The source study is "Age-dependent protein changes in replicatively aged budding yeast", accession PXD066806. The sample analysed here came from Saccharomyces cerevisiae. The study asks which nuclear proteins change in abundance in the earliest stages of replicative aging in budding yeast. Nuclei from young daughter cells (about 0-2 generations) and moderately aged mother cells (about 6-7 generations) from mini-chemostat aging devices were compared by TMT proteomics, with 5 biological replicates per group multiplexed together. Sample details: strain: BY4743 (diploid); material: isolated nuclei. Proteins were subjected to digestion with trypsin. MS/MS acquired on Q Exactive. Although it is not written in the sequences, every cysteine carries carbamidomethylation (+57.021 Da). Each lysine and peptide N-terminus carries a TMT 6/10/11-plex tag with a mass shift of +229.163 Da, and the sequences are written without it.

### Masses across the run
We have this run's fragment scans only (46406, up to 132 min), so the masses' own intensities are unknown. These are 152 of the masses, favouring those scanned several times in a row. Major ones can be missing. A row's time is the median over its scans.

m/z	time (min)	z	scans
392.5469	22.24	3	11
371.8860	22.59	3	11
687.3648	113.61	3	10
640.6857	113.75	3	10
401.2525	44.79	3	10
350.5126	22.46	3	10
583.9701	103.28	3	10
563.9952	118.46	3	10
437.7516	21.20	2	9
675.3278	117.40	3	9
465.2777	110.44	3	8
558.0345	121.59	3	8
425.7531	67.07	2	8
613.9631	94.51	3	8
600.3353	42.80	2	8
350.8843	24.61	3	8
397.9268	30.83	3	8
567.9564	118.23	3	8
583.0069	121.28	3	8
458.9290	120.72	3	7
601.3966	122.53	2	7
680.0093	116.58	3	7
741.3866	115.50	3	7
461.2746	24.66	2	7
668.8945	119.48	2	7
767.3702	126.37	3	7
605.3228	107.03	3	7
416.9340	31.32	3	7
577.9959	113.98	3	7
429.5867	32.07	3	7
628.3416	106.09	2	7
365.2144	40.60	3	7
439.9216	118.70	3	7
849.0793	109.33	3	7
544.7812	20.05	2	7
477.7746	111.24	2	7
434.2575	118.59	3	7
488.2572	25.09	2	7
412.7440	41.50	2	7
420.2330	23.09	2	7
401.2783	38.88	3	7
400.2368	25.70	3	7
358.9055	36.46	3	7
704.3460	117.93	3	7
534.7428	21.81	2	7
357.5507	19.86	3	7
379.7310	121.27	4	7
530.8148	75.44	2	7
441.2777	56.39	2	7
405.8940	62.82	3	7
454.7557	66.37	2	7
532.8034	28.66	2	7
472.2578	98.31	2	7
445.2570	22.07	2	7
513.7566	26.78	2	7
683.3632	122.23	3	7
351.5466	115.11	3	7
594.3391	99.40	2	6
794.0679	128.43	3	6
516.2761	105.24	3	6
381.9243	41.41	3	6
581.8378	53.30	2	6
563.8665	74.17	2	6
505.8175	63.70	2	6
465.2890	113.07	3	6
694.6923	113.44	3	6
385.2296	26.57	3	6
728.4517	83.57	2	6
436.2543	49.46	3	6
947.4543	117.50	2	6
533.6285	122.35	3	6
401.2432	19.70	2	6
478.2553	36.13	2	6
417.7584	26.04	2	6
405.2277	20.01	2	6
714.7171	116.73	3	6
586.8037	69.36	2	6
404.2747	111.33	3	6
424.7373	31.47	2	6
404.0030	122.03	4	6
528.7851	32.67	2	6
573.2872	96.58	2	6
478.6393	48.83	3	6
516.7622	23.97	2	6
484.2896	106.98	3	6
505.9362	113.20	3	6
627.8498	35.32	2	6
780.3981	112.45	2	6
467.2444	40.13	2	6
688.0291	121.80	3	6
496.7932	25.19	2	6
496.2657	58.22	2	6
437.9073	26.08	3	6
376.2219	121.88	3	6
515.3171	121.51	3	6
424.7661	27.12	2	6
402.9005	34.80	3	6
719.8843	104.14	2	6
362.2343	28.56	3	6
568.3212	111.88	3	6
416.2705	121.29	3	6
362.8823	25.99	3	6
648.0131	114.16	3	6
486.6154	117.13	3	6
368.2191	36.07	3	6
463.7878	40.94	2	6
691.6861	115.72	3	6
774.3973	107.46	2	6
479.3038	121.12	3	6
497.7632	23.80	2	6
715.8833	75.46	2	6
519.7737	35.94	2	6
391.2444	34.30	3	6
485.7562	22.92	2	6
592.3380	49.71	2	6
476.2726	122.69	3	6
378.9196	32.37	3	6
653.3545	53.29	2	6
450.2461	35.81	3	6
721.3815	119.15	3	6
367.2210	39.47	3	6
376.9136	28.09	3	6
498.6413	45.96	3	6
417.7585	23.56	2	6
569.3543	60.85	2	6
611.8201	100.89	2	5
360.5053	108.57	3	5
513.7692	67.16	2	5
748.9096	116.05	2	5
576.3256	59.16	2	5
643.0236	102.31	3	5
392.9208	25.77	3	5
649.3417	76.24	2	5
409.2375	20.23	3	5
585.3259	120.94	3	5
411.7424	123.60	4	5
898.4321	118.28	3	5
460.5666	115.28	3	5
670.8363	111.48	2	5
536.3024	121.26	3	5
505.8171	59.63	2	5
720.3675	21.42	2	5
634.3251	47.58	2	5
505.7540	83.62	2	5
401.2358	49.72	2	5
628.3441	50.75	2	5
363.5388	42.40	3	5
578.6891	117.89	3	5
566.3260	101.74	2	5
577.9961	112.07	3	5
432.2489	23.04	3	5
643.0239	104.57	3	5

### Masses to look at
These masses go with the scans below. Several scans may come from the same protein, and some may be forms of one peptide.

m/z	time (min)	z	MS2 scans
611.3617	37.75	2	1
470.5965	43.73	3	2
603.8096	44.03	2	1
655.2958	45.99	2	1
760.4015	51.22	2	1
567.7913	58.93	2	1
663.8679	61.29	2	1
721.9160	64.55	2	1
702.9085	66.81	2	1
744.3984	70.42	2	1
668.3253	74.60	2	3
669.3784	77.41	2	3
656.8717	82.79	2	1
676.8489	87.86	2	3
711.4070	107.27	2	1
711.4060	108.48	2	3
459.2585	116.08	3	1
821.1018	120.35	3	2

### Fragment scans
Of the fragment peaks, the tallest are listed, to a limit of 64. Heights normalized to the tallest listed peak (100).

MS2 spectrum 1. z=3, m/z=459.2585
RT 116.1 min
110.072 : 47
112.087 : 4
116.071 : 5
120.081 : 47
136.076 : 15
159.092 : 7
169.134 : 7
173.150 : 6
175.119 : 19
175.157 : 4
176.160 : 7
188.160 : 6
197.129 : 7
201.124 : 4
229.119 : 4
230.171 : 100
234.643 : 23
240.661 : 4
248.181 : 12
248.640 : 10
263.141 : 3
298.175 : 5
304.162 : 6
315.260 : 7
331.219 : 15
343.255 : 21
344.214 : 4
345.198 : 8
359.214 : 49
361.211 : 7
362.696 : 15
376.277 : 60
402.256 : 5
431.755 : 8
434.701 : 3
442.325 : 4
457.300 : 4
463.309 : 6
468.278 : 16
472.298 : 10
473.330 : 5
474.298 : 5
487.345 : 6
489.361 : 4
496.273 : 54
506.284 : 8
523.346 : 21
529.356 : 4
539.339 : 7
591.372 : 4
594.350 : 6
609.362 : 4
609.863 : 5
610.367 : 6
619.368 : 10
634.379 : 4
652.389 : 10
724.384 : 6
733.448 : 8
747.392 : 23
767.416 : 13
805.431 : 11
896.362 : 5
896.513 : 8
Ion assignments: 110.07 is immonium H, 120.08 is immonium F, 201.12 is int(ID-28), 229.12 is int(ID), 230.17 is intact tag, 248.64 is b(2)^2+, 331.22 is a(1), 359.21 is b(1), 362.70 is b(4)^2+, 376.28 is y(1), 468.28 is a(2), 496.27 is b(2), 523.35 is y(2), 609.36 is b(3), 634.38 is y(3)-18, 652.39 is y(3), 724.38 is b(4), 767.42 is y(4)
Shortlist: {"EHIDEFK": "98%"}
Protein: UTP--glucose-1-phosphate uridylyltransferase (UGP1, P32861)

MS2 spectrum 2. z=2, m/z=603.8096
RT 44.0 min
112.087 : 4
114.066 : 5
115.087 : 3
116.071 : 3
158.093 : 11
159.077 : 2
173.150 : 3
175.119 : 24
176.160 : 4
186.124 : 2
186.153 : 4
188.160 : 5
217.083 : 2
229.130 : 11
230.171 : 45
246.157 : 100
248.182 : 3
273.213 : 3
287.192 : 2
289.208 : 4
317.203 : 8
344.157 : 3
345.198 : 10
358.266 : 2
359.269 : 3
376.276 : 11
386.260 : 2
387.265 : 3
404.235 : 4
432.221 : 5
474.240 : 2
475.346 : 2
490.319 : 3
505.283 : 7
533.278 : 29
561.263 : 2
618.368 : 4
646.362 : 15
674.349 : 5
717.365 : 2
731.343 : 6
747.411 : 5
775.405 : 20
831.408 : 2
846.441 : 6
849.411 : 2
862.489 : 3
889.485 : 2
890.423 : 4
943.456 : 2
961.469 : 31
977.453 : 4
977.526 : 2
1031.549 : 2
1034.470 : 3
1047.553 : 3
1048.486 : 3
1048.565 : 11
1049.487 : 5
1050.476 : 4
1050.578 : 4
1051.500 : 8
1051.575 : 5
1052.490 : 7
Ion assignments: 112.09 is immonium R-17, 158.09 is y(1)-17, 175.12 is y(1), 217.08 is int(SE), 229.13 is y(2)-17, 230.17 is intact tag, 246.16 is y(2), 289.21 is a(1), 317.20 is b(1), 344.16 is y(3)-17, 404.24 is b(2), 432.22 is y(4), 505.28 is a(3), 533.28 is b(3), 561.26 is y(5), 618.37 is a(4), 646.36 is b(4), 674.35 is y(6), 747.41 is a(5), 775.41 is b(5), 846.44 is b(6), 890.42 is y(8), 943.46 is b(7)-18, 961.47 is b(7)
Shortlist: {"SSEIEADAR": "99%"}
Protein: Homoaconitase, mitochondrial (LYS4, P49367)

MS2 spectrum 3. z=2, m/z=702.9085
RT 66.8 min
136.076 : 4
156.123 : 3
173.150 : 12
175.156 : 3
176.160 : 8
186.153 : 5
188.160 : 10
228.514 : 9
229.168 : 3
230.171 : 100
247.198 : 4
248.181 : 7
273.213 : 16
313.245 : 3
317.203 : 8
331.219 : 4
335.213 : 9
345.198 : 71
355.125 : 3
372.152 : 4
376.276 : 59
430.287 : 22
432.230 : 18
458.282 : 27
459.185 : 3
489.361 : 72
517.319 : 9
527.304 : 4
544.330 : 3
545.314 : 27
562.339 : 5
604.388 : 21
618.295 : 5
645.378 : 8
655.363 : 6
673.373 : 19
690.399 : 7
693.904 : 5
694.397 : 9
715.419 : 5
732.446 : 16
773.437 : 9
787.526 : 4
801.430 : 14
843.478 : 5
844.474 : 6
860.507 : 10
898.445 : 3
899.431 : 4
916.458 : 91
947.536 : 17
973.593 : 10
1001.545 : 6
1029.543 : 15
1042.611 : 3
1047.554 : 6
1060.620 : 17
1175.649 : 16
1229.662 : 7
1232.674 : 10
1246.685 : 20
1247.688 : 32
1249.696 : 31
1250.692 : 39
Ion assignments: 230.17 is intact tag, 317.20 is a(1), 345.20 is b(1), 372.15 is int(QQD), 376.28 is y(1), 430.29 is a(2), 458.28 is b(2), 459.19 is int(SQQD), 489.36 is y(2), 517.32 is a(3), 527.30 is b(3)-18, 545.31 is b(3), 604.39 is y(3), 645.38 is a(4), 655.36 is b(4)-18, 673.37 is b(4), 693.90 is prec-18^2+, 694.40 is prec-17^2+, 715.42 is y(4)-17, 732.45 is y(4), 773.44 is a(5), 801.43 is b(5), 843.48 is y(5)-17, 860.51 is y(5), 898.45 is b(6)-18, 899.43 is b(6)-17, 916.46 is b(6), 947.54 is y(6), 1001.55 is a(7), 1029.54 is b(7), 1042.61 is y(7)-18, 1060.62 is y(7)
Shortlist: {"DLSQQDIK": "99%"}
Protein: Homoaconitase, mitochondrial (LYS4, P49367)

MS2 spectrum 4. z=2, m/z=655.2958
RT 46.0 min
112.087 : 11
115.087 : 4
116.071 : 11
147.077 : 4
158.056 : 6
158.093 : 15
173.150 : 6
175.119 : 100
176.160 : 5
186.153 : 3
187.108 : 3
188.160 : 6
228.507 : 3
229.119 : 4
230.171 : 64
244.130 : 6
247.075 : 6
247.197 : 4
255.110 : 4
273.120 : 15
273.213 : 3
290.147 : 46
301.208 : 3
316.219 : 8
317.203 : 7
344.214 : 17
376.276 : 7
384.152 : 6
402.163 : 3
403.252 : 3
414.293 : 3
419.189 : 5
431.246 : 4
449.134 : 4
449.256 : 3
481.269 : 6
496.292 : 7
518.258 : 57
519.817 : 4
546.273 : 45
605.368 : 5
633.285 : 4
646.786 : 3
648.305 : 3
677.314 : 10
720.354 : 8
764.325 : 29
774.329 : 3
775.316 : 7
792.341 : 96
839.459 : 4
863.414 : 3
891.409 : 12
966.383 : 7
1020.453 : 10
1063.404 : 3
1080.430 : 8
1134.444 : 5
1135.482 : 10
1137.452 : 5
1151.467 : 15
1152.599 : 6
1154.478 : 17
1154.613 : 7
Ion assignments: 112.09 is immonium R-17, 158.09 is y(1)-17, 175.12 is y(1), 229.12 is int(VE), 230.17 is intact tag, 247.08 is int(DM), 273.12 is y(2)-17, 290.15 is y(2), 316.22 is a(1), 344.21 is b(1), 402.16 is y(3)-17, 403.25 is a(2), 419.19 is y(3), 431.25 is b(2), 449.13 is int(SDMD), 518.26 is y(4), 546.27 is b(3), 633.29 is y(5), 646.79 is prec-17^2+, 677.31 is b(4), 764.33 is y(6), 774.33 is b(5)-18, 775.32 is b(5)-17, 792.34 is b(5), 863.41 is a(6), 891.41 is b(6), 966.38 is y(8), 1020.45 is b(7), 1135.48 is b(8)
Shortlist: {"NSDMDVEDR": "99%"}
Protein: Translation initiation factor eIF2B subunit epsilon (GCD6, P32501)

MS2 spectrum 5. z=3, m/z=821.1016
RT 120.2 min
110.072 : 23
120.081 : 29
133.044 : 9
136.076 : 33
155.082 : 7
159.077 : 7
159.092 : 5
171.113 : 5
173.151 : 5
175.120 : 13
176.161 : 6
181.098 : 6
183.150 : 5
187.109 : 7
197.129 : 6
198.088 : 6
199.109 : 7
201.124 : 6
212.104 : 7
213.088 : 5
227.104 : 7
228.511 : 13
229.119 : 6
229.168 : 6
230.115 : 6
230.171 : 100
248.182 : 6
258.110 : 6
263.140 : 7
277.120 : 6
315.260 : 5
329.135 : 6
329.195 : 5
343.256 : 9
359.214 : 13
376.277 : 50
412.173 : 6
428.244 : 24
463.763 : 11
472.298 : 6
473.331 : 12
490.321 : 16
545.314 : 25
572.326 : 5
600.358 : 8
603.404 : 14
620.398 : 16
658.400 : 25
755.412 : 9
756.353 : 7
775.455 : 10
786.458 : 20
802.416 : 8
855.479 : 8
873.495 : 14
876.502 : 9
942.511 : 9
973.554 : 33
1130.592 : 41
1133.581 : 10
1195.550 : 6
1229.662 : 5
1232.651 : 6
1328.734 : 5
Ion assignments: 133.04 is immonium C(cam), 212.10 is int(SAA-18), 230.12 is int(SAA), 230.17 is intact tag, 258.11 is int(AAD), 315.26 is a(1), 343.26 is b(1), 376.28 is y(1), 490.32 is y(2), 545.31 is b(3), 603.40 is y(3), 658.40 is b(4), 775.46 is y(5), 786.46 is b(5), 855.48 is b(6)-18, 873.50 is b(6), 876.50 is y(6), 973.55 is y(7), 1130.59 is b(9), 1133.58 is y(8), 1229.66 is b(10), 1232.65 is y(9), 1328.73 is b(11)
Shortlist: {"LSDLQSAADVVCPTGDLNK": "99%"}
Protein: Homoaconitase, mitochondrial (LYS4, P49367)

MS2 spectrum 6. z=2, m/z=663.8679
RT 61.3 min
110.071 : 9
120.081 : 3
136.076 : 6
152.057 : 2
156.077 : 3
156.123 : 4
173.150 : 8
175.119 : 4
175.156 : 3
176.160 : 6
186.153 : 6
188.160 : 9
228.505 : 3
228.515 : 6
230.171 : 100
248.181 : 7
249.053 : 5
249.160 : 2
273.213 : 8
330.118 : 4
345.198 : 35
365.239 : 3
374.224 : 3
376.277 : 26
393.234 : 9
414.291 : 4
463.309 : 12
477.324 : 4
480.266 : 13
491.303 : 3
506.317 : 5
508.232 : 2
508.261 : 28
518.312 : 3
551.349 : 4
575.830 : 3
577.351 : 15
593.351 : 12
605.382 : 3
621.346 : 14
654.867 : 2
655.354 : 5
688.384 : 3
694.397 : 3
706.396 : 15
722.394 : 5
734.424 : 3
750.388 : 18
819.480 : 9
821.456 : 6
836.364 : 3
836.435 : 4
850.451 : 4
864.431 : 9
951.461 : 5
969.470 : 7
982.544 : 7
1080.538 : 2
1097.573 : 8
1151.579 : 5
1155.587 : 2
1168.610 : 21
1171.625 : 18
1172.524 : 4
Ion assignments: 136.08 is immonium Y, 230.17 is intact tag, 345.20 is b(1), 376.28 is y(1), 463.31 is y(2), 480.27 is a(2), 508.26 is b(2), 577.35 is y(3), 593.35 is a(3), 621.35 is b(3), 654.87 is prec-18^2+, 655.35 is prec-17^2+, 688.38 is y(4)-18, 706.40 is y(4), 722.39 is a(4), 750.39 is b(4), 819.48 is y(5), 836.44 is a(5), 864.43 is b(5), 951.46 is b(6), 982.54 is y(6)
Shortlist: {"DYIENSK": "99%"}
Protein: Translation initiation factor eIF2B subunit epsilon (GCD6, P32501)

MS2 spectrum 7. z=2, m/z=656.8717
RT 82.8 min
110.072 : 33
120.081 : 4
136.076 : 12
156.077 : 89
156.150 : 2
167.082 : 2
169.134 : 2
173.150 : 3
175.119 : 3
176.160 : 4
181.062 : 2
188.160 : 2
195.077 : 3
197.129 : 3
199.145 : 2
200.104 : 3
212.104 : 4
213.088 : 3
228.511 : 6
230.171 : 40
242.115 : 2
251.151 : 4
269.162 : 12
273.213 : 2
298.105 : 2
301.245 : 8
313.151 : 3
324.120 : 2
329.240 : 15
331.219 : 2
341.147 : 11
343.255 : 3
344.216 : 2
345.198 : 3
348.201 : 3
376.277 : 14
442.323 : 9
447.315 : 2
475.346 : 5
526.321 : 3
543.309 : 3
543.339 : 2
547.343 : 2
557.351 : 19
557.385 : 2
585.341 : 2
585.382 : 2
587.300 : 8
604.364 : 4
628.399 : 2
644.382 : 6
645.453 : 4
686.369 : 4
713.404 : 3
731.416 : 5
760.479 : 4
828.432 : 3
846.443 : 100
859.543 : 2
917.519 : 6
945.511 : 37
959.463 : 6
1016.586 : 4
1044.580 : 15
Ion assignments: 110.07 is immonium H, 156.08 is y(1), 199.15 is int(VV), 230.17 is intact tag, 251.15 is y(2)-18, 269.16 is y(2), 301.25 is a(1), 329.24 is b(1), 442.32 is b(2), 557.35 is b(3), 644.38 is b(4), 713.40 is b(5)-18, 731.42 is b(5), 828.43 is b(6)-18, 846.44 is b(6), 917.52 is a(7), 945.51 is b(7), 1016.59 is a(8), 1044.58 is b(8)
Shortlist: {"VIDSSDVVIH": "99%"}
Protein: Nucleolar GTP-binding protein 2 (NOG2, P53742)

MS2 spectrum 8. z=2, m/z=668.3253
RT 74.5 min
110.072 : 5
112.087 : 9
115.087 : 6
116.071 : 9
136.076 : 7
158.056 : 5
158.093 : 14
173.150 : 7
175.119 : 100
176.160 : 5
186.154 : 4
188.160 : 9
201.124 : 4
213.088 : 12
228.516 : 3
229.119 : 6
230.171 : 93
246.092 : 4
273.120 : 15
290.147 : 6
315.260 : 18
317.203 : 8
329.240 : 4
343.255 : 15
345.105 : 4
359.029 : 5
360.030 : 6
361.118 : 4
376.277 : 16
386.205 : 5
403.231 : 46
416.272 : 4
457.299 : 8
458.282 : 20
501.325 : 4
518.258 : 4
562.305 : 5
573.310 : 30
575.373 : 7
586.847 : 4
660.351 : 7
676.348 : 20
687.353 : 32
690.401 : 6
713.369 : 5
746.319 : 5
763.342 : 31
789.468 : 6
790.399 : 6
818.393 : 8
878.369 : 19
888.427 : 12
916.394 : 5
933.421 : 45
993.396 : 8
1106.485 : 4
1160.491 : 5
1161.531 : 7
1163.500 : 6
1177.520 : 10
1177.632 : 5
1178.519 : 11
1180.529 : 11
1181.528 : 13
Ion assignments: 112.09 is immonium R-17, 158.09 is y(1)-17, 175.12 is y(1), 201.12 is int(DL-28), 229.12 is int(DL), 230.17 is intact tag, 246.09 is int(NM), 273.12 is y(2)-17, 290.15 is y(2), 315.26 is a(1), 343.26 is b(1), 345.11 is int(DDN), 361.12 is int(DNM), 386.21 is y(3)-17, 403.23 is y(3), 458.28 is b(2), 518.26 is y(4), 573.31 is b(3), 687.35 is b(4), 746.32 is y(6)-17, 763.34 is y(6), 790.40 is a(5), 818.39 is b(5), 878.37 is y(7), 916.39 is b(6)-17, 933.42 is b(6), 993.40 is y(8), 1161.53 is b(8)
Shortlist: {"IDDNMDLDR": "99%"}
Protein: Translation initiation factor eIF2B subunit epsilon (GCD6, P32501)

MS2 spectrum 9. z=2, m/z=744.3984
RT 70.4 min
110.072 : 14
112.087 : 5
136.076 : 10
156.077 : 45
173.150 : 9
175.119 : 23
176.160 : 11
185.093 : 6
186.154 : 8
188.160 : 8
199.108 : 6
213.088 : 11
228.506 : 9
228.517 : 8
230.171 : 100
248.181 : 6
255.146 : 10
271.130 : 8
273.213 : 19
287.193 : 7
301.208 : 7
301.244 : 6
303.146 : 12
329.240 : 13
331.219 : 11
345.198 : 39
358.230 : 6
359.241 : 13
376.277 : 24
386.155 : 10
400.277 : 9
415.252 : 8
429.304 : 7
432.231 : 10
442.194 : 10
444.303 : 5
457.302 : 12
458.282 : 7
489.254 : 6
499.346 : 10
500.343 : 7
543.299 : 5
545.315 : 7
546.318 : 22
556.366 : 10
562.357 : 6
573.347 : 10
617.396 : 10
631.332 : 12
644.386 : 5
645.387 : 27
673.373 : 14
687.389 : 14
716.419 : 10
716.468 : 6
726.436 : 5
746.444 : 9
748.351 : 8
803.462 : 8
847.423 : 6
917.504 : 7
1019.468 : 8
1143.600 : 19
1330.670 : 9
Ion assignments: 230.17 is intact tag, 345.20 is b(1), 376.28 is y(1), 543.30 is a(3), 562.36 is y(2), 746.44 is y(4), 803.46 is y(5), 917.50 is y(6), 1143.60 is y(8)
Shortlist: {"DPENGPSWK": "90%"}
Protein: Putative magnesium-dependent phosphatase YER134C (YER134C, P40081)

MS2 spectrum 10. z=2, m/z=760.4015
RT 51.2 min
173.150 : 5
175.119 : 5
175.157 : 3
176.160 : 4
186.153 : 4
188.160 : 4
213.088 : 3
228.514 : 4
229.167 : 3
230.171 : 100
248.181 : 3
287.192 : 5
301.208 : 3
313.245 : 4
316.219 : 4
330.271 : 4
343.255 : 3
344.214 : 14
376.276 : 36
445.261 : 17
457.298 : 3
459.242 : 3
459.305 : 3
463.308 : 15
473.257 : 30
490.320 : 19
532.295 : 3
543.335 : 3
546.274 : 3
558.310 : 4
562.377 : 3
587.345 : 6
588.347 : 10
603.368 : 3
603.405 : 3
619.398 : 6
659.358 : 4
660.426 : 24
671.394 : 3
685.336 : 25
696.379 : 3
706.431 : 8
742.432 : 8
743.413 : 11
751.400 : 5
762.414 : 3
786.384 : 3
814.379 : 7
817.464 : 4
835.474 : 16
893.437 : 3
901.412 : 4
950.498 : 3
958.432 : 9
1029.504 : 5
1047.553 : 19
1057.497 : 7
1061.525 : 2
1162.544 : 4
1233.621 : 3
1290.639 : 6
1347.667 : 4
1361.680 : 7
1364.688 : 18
Ion assignments: 213.09 is int(PD), 230.17 is intact tag, 287.19 is b(1), 316.22 is a(2), 344.21 is b(2), 376.28 is y(1), 445.26 is a(3), 463.31 is y(2), 473.26 is b(3), 562.38 is y(3), 619.40 is y(4), 685.34 is b(5), 706.43 is y(5), 751.40 is prec-18^2+, 786.38 is a(6), 814.38 is b(6), 817.46 is y(6)-18, 835.47 is y(6), 901.41 is b(7), 950.50 is y(7), 958.43 is b(8), 1029.50 is a(9), 1047.55 is y(8), 1057.50 is b(9), 1233.62 is y(10)
Shortlist: {"GGEPDESGVSK": "99%"}
Protein: Nucleolar GTP-binding protein 2 (NOG2, P53742)

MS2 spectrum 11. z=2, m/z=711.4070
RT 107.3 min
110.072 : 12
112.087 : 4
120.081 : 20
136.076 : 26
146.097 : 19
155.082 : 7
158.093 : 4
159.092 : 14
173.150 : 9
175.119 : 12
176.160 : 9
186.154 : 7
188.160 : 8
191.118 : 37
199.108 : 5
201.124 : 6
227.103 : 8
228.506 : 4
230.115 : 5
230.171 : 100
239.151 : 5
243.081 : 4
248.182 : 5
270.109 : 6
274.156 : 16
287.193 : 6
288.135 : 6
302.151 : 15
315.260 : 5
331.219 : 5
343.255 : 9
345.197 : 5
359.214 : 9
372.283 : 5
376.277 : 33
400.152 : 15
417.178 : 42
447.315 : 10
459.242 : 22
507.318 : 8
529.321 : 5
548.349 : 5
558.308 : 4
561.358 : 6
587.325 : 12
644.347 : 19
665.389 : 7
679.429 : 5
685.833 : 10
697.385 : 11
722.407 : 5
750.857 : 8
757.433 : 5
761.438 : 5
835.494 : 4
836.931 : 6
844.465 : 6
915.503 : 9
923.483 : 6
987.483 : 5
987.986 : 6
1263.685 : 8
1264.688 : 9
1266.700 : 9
Ion assignments: 230.17 is intact tag, 287.19 is b(1), 372.28 is a(2), 376.28 is y(1), 507.32 is y(2), 529.32 is b(3), 644.35 is b(4), 665.39 is y(4), 757.43 is b(5), 844.47 is b(6), 915.50 is b(7)
Shortlist: {"GIEDISAMK": "90%"}
Protein: Ribosomal RNA-processing protein 7 (RRP7, P25368)

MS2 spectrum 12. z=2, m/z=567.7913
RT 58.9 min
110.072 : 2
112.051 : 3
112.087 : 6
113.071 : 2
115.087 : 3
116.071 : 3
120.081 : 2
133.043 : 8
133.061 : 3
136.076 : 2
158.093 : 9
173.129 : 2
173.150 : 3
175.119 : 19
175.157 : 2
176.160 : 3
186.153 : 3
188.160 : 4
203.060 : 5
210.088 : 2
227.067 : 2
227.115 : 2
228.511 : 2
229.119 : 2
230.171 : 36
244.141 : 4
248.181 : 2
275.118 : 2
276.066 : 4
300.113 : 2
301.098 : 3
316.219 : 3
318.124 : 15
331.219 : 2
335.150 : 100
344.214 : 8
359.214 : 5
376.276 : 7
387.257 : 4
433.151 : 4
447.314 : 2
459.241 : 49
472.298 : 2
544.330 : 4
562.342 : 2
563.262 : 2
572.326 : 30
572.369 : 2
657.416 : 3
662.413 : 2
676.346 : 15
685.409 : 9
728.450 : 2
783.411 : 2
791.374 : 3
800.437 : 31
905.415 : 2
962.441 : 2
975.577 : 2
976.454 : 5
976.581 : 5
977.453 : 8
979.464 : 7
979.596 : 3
Ion assignments: 112.09 is immonium R-17, 133.04 is immonium C(cam), 158.09 is y(1)-17, 175.12 is y(1), 229.12 is int(DL), 230.17 is intact tag, 276.07 is int(DC), 316.22 is a(1), 318.12 is y(2)-17, 335.15 is y(2), 344.21 is b(1), 433.15 is y(3)-17, 459.24 is b(2), 544.33 is a(3), 563.26 is y(4), 572.33 is b(3), 657.42 is a(4), 676.35 is y(5), 685.41 is b(4), 783.41 is b(5)-17, 791.37 is y(6), 800.44 is b(5)
Shortlist: {"NDLIDCR": "98%"}
Protein: Translation initiation factor eIF2B subunit epsilon (GCD6, P32501)

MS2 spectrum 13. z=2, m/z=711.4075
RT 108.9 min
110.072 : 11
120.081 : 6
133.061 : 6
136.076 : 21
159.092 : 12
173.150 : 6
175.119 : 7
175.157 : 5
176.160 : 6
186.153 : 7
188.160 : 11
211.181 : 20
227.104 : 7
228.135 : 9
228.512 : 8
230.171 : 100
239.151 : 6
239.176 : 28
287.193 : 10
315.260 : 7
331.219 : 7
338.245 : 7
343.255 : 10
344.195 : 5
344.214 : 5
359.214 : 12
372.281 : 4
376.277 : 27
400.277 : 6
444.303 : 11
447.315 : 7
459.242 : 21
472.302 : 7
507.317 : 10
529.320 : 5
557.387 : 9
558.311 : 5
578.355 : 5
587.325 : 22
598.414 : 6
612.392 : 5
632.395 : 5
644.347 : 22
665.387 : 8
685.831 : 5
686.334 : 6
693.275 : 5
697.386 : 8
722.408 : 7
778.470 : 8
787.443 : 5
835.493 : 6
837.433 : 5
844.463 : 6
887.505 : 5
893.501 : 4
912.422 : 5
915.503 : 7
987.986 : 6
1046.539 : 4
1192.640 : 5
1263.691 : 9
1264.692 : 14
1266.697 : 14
Same precursor as scan 11, but 2 min later. Recurring here: scan 11's b(1), b(3), b(4), b(6), b(7), y(1), y(2) and y(4).
Ion assignments: 230.17 is intact tag, 287.19 is b(1), 372.28 is a(2), 376.28 is y(1), 400.28 is b(2), 507.32 is y(2), 529.32 is b(3), 578.36 is y(3), 644.35 is b(4), 665.39 is y(4), 778.47 is y(5), 844.46 is b(6), 887.51 is a(7), 893.50 is y(6), 915.50 is b(7), 1046.54 is b(8)
Shortlist: {"GIEDISAMK": "98%"}
Protein: Ribosomal RNA-processing protein 7 (RRP7, P25368)

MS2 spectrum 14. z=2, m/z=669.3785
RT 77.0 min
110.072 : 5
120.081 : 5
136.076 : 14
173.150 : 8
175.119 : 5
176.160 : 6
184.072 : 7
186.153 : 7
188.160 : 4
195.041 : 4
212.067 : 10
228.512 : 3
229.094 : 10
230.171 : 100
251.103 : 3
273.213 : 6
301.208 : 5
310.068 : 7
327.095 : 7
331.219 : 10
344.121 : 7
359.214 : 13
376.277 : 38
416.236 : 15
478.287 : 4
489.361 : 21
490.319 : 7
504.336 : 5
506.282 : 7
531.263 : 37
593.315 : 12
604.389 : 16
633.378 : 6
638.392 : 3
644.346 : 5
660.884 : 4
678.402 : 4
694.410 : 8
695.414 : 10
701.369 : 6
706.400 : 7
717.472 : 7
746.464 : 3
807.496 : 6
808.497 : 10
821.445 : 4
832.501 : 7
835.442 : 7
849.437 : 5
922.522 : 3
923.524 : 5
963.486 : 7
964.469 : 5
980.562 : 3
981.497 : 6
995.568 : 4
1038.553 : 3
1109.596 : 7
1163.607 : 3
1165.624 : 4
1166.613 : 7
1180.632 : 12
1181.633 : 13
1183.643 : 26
Ion assignments: 120.08 is immonium F, 230.17 is intact tag, 273.21 is a(1), 301.21 is b(1), 376.28 is y(1), 416.24 is b(2), 490.32 is y(2), 531.26 is b(3), 644.35 is b(4), 694.41 is y(4), 701.37 is b(5), 807.50 is y(5), 922.52 is y(6)
Shortlist: {"AN(+0.98)DIGFNK": "99%"}
Protein: Small ribosomal subunit protein uS14A (RPS29A, P41057)

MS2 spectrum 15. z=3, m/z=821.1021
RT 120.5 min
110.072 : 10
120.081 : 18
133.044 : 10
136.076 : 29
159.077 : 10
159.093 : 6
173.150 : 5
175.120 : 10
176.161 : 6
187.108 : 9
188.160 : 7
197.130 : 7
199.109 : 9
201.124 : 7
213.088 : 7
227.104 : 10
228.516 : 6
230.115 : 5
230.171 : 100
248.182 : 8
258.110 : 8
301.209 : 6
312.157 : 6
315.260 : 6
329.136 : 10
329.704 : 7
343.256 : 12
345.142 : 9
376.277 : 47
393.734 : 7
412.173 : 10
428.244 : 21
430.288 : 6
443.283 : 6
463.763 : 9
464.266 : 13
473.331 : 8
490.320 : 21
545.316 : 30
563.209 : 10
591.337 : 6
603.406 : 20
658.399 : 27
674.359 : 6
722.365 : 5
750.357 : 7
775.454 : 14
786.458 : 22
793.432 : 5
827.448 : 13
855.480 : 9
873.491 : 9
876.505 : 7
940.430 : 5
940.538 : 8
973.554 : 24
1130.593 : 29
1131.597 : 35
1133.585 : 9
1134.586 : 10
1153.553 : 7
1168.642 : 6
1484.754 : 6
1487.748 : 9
Same precursor as scan 5 and at about the same time. Recurring here: that scan's b(9), y(1), y(2), y(3), y(5), y(6), y(7) and y(8).
Ion assignments: 133.04 is immonium C(cam), 230.12 is int(SAA), 230.17 is intact tag, 258.11 is int(AAD), 315.26 is a(1), 343.26 is b(1), 345.14 is int(SAAD), 376.28 is y(1), 430.29 is b(2), 490.32 is y(2), 545.32 is b(3), 603.41 is y(3), 658.40 is b(4), 775.45 is y(5), 786.46 is b(5), 855.48 is b(6)-18, 873.49 is b(6), 876.51 is y(6), 973.55 is y(7), 1130.59 is b(9), 1131.60 is b(9) 13C, 1133.59 is y(8), 1134.59 is y(8) 13C
Shortlist: {"LSDLQSAADVVCPTGDLNK": "99%"}
Protein: Homoaconitase, mitochondrial (LYS4, P49367)

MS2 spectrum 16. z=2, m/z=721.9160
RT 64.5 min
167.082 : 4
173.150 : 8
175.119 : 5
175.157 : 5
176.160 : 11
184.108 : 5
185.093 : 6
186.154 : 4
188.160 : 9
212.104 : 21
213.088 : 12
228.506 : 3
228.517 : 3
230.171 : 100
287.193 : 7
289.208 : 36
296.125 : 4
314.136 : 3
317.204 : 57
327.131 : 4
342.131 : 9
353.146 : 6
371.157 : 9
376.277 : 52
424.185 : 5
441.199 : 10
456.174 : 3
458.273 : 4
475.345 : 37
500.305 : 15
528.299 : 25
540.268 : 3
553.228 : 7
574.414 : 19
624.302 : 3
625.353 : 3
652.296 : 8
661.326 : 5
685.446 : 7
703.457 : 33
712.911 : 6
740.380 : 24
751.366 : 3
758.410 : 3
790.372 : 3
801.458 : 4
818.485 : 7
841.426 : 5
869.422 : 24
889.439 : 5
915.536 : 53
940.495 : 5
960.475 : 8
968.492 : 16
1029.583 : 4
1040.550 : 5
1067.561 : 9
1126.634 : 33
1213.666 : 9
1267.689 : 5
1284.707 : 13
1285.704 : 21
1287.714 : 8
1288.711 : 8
Ion assignments: 184.11 is int(PN-28), 185.09 is int(PD-28), 212.10 is int(PN), 213.09 is int(PD), 230.17 is intact tag, 289.21 is a(1), 317.20 is b(1), 327.13 is int(NPD), 342.13 is int(PDE), 376.28 is y(1), 424.19 is int(PNPD), 441.20 is int(PDEV), 456.17 is int(NPDE), 458.27 is y(6)^2+, 475.35 is y(2), 500.31 is a(3), 528.30 is b(3), 540.27 is int(PDEVV), 553.23 is int(PNPDE), 574.41 is y(3), 625.35 is b(4), 652.30 is int(PNPDEV), 685.45 is y(4)-18, 703.46 is y(4), 712.91 is prec-18^2+, 740.38 is b(5), 801.46 is y(5)-17, 818.49 is y(5), 841.43 is a(6), 869.42 is b(6), 915.54 is y(6), 940.50 is a(7), 968.49 is b(7), 1029.58 is y(7), 1067.56 is b(8), 1126.63 is y(8)
Shortlist: {"SPNPDEVVK": "99%"}
Protein: UTP--glucose-1-phosphate uridylyltransferase (UGP1, P32861)

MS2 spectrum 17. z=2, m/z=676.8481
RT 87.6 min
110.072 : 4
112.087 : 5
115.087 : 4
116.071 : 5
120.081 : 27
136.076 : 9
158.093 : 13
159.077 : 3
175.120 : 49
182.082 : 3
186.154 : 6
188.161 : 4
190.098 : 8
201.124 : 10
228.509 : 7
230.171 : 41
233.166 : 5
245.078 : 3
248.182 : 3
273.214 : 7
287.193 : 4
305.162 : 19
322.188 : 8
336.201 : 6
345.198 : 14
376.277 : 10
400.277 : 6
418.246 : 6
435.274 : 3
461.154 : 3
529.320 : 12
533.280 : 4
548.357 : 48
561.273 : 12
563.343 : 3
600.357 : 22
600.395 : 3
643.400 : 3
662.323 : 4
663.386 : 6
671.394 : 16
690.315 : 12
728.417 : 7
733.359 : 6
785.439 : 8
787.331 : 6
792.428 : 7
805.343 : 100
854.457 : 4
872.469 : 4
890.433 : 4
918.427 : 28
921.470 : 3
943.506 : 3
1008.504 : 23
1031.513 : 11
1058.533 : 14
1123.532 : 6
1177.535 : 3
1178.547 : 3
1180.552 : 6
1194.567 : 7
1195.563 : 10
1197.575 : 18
Ion assignments: 112.09 is immonium R-17, 120.08 is immonium F, 158.09 is y(1)-17, 175.12 is y(1), 230.17 is intact tag, 245.08 is int(ED), 305.16 is y(2)-17, 322.19 is y(2), 345.20 is b(1), 418.25 is y(3)-17, 435.27 is y(3), 461.15 is int(SEED), 533.28 is a(3), 548.36 is y(4), 561.27 is b(3), 662.32 is a(4), 663.39 is y(5), 690.32 is b(4), 787.33 is b(5)-18, 792.43 is y(6), 805.34 is b(5), 890.43 is a(6), 918.43 is b(6), 921.47 is y(7), 1008.50 is y(8), 1031.51 is b(7)
Shortlist: {"DSEEDILFR": "99%"}
Protein: Nucleolar GTP-binding protein 2 (NOG2, P53742)

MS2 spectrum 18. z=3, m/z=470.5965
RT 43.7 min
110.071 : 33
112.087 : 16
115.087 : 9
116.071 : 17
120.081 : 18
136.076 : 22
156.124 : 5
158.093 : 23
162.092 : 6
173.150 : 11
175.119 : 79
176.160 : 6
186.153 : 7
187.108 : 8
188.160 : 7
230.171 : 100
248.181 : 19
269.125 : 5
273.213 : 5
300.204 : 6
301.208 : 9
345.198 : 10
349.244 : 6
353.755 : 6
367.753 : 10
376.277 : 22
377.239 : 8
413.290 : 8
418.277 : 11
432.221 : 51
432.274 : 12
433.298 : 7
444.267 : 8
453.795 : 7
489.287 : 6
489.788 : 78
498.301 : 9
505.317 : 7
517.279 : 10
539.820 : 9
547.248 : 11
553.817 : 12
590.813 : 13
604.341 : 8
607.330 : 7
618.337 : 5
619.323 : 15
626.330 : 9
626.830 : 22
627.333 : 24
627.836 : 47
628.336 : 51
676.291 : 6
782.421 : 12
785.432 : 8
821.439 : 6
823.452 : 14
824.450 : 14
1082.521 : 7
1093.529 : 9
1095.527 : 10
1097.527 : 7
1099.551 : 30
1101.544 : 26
Ion assignments: 112.09 is immonium R-17, 120.08 is immonium F, 158.09 is y(1)-17, 175.12 is y(1), 230.17 is intact tag, 349.24 is a(1), 367.75 is b(2)^2+, 377.24 is b(1), 432.22 is y(3), 432.27 is b(3)^2+, 489.79 is b(4)^2+, 517.28 is y(6)^2+, 547.25 is y(4), 553.82 is b(5)^2+, 618.34 is b(6)^2+, 676.29 is y(5)
Shortlist: {"FKEDQER": "99%"}
Protein: Ribosomal RNA-processing protein 7 (RRP7, P25368)

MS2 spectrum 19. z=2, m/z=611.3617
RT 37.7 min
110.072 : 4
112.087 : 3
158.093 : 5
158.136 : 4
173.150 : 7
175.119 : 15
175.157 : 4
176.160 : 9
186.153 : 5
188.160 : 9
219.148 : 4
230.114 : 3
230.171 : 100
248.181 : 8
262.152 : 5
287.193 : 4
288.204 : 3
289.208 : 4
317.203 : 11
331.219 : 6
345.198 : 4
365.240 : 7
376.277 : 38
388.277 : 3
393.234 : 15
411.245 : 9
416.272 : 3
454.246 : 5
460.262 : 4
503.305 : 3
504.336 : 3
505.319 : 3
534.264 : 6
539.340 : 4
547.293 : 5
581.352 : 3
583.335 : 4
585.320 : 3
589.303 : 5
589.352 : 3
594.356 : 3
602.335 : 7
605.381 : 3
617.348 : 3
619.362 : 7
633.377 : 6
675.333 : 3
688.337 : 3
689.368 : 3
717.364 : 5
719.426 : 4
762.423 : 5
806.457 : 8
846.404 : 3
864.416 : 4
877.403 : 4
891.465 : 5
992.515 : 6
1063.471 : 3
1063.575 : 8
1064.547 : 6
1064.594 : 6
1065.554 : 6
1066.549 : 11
Ion assignments: 230.17 is intact tag, 289.21 is a(1), 317.20 is b(1), 376.28 is y(1), 388.28 is a(2), 416.27 is b(2), 503.31 is b(3), 504.34 is y(2), 589.35 is a(4), 605.38 is y(3), 617.35 is b(4), 719.43 is y(4), 806.46 is y(5)
Shortlist: {"SVSNTQK": "99%"}
Protein: Increased sodium tolerance protein 2 (IST2, P38250)

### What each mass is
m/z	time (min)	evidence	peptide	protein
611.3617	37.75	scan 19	SVSNTQK	IST2
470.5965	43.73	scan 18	FKEDQER	RRP7
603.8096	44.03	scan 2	SSEIEADAR	LYS4
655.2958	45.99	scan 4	NSDMDVEDR	GCD6
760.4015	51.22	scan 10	GGEPDESGVSK	NOG2
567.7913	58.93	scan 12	NDLIDCR	GCD6
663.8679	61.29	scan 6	DYIENSK	GCD6
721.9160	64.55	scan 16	SPNPDEVVK	UGP1
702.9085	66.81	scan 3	DLSQQDIK	LYS4
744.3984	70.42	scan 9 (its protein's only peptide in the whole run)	DPENGPSWK	YER134C (rests on one peptide)
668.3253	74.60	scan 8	IDDNMDLDR	GCD6
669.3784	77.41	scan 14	AN(+0.98)DIGFNK	RPS29A
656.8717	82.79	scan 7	VIDSSDVVIH	NOG2
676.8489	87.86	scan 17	DSEEDILFR	NOG2
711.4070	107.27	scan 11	GIEDISAMK	RRP7
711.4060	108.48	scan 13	GIEDISAMK	RRP7
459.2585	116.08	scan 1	EHIDEFK	UGP1
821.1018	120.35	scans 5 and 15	LSDLQSAADVVCPTGDLNK	LYS4

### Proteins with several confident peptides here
- Scans 1 and 16: 2 peptides of UTP--glucose-1-phosphate uridylyltransferase (UGP1, P32861). These scans cover residues 79-87 and 302-308 of its 499 residues.
- Scans 2, 3, 5 and 15: 3 peptides of Homoaconitase, mitochondrial (LYS4, P49367). These scans cover residues 324-331, 345-363 and 379-387 of its 693 residues.
- Scans 4, 6, 8 and 12: 4 peptides of Translation initiation factor eIF2B subunit epsilon (GCD6, P32501). These scans cover residues 18-26, 88-94, 228-234 and 420-428 of its 712 residues.
- Scans 7, 10 and 17: 3 peptides of Nucleolar GTP-binding protein 2 (NOG2, P53742). These scans cover residues 218-227, 377-385 and 441-451 of its 486 residues.
- Scans 11, 13 and 18: 2 peptides of Ribosomal RNA-processing protein 7 (RRP7, P25368). These scans cover residues 2-10 and 277-283 of its 297 residues.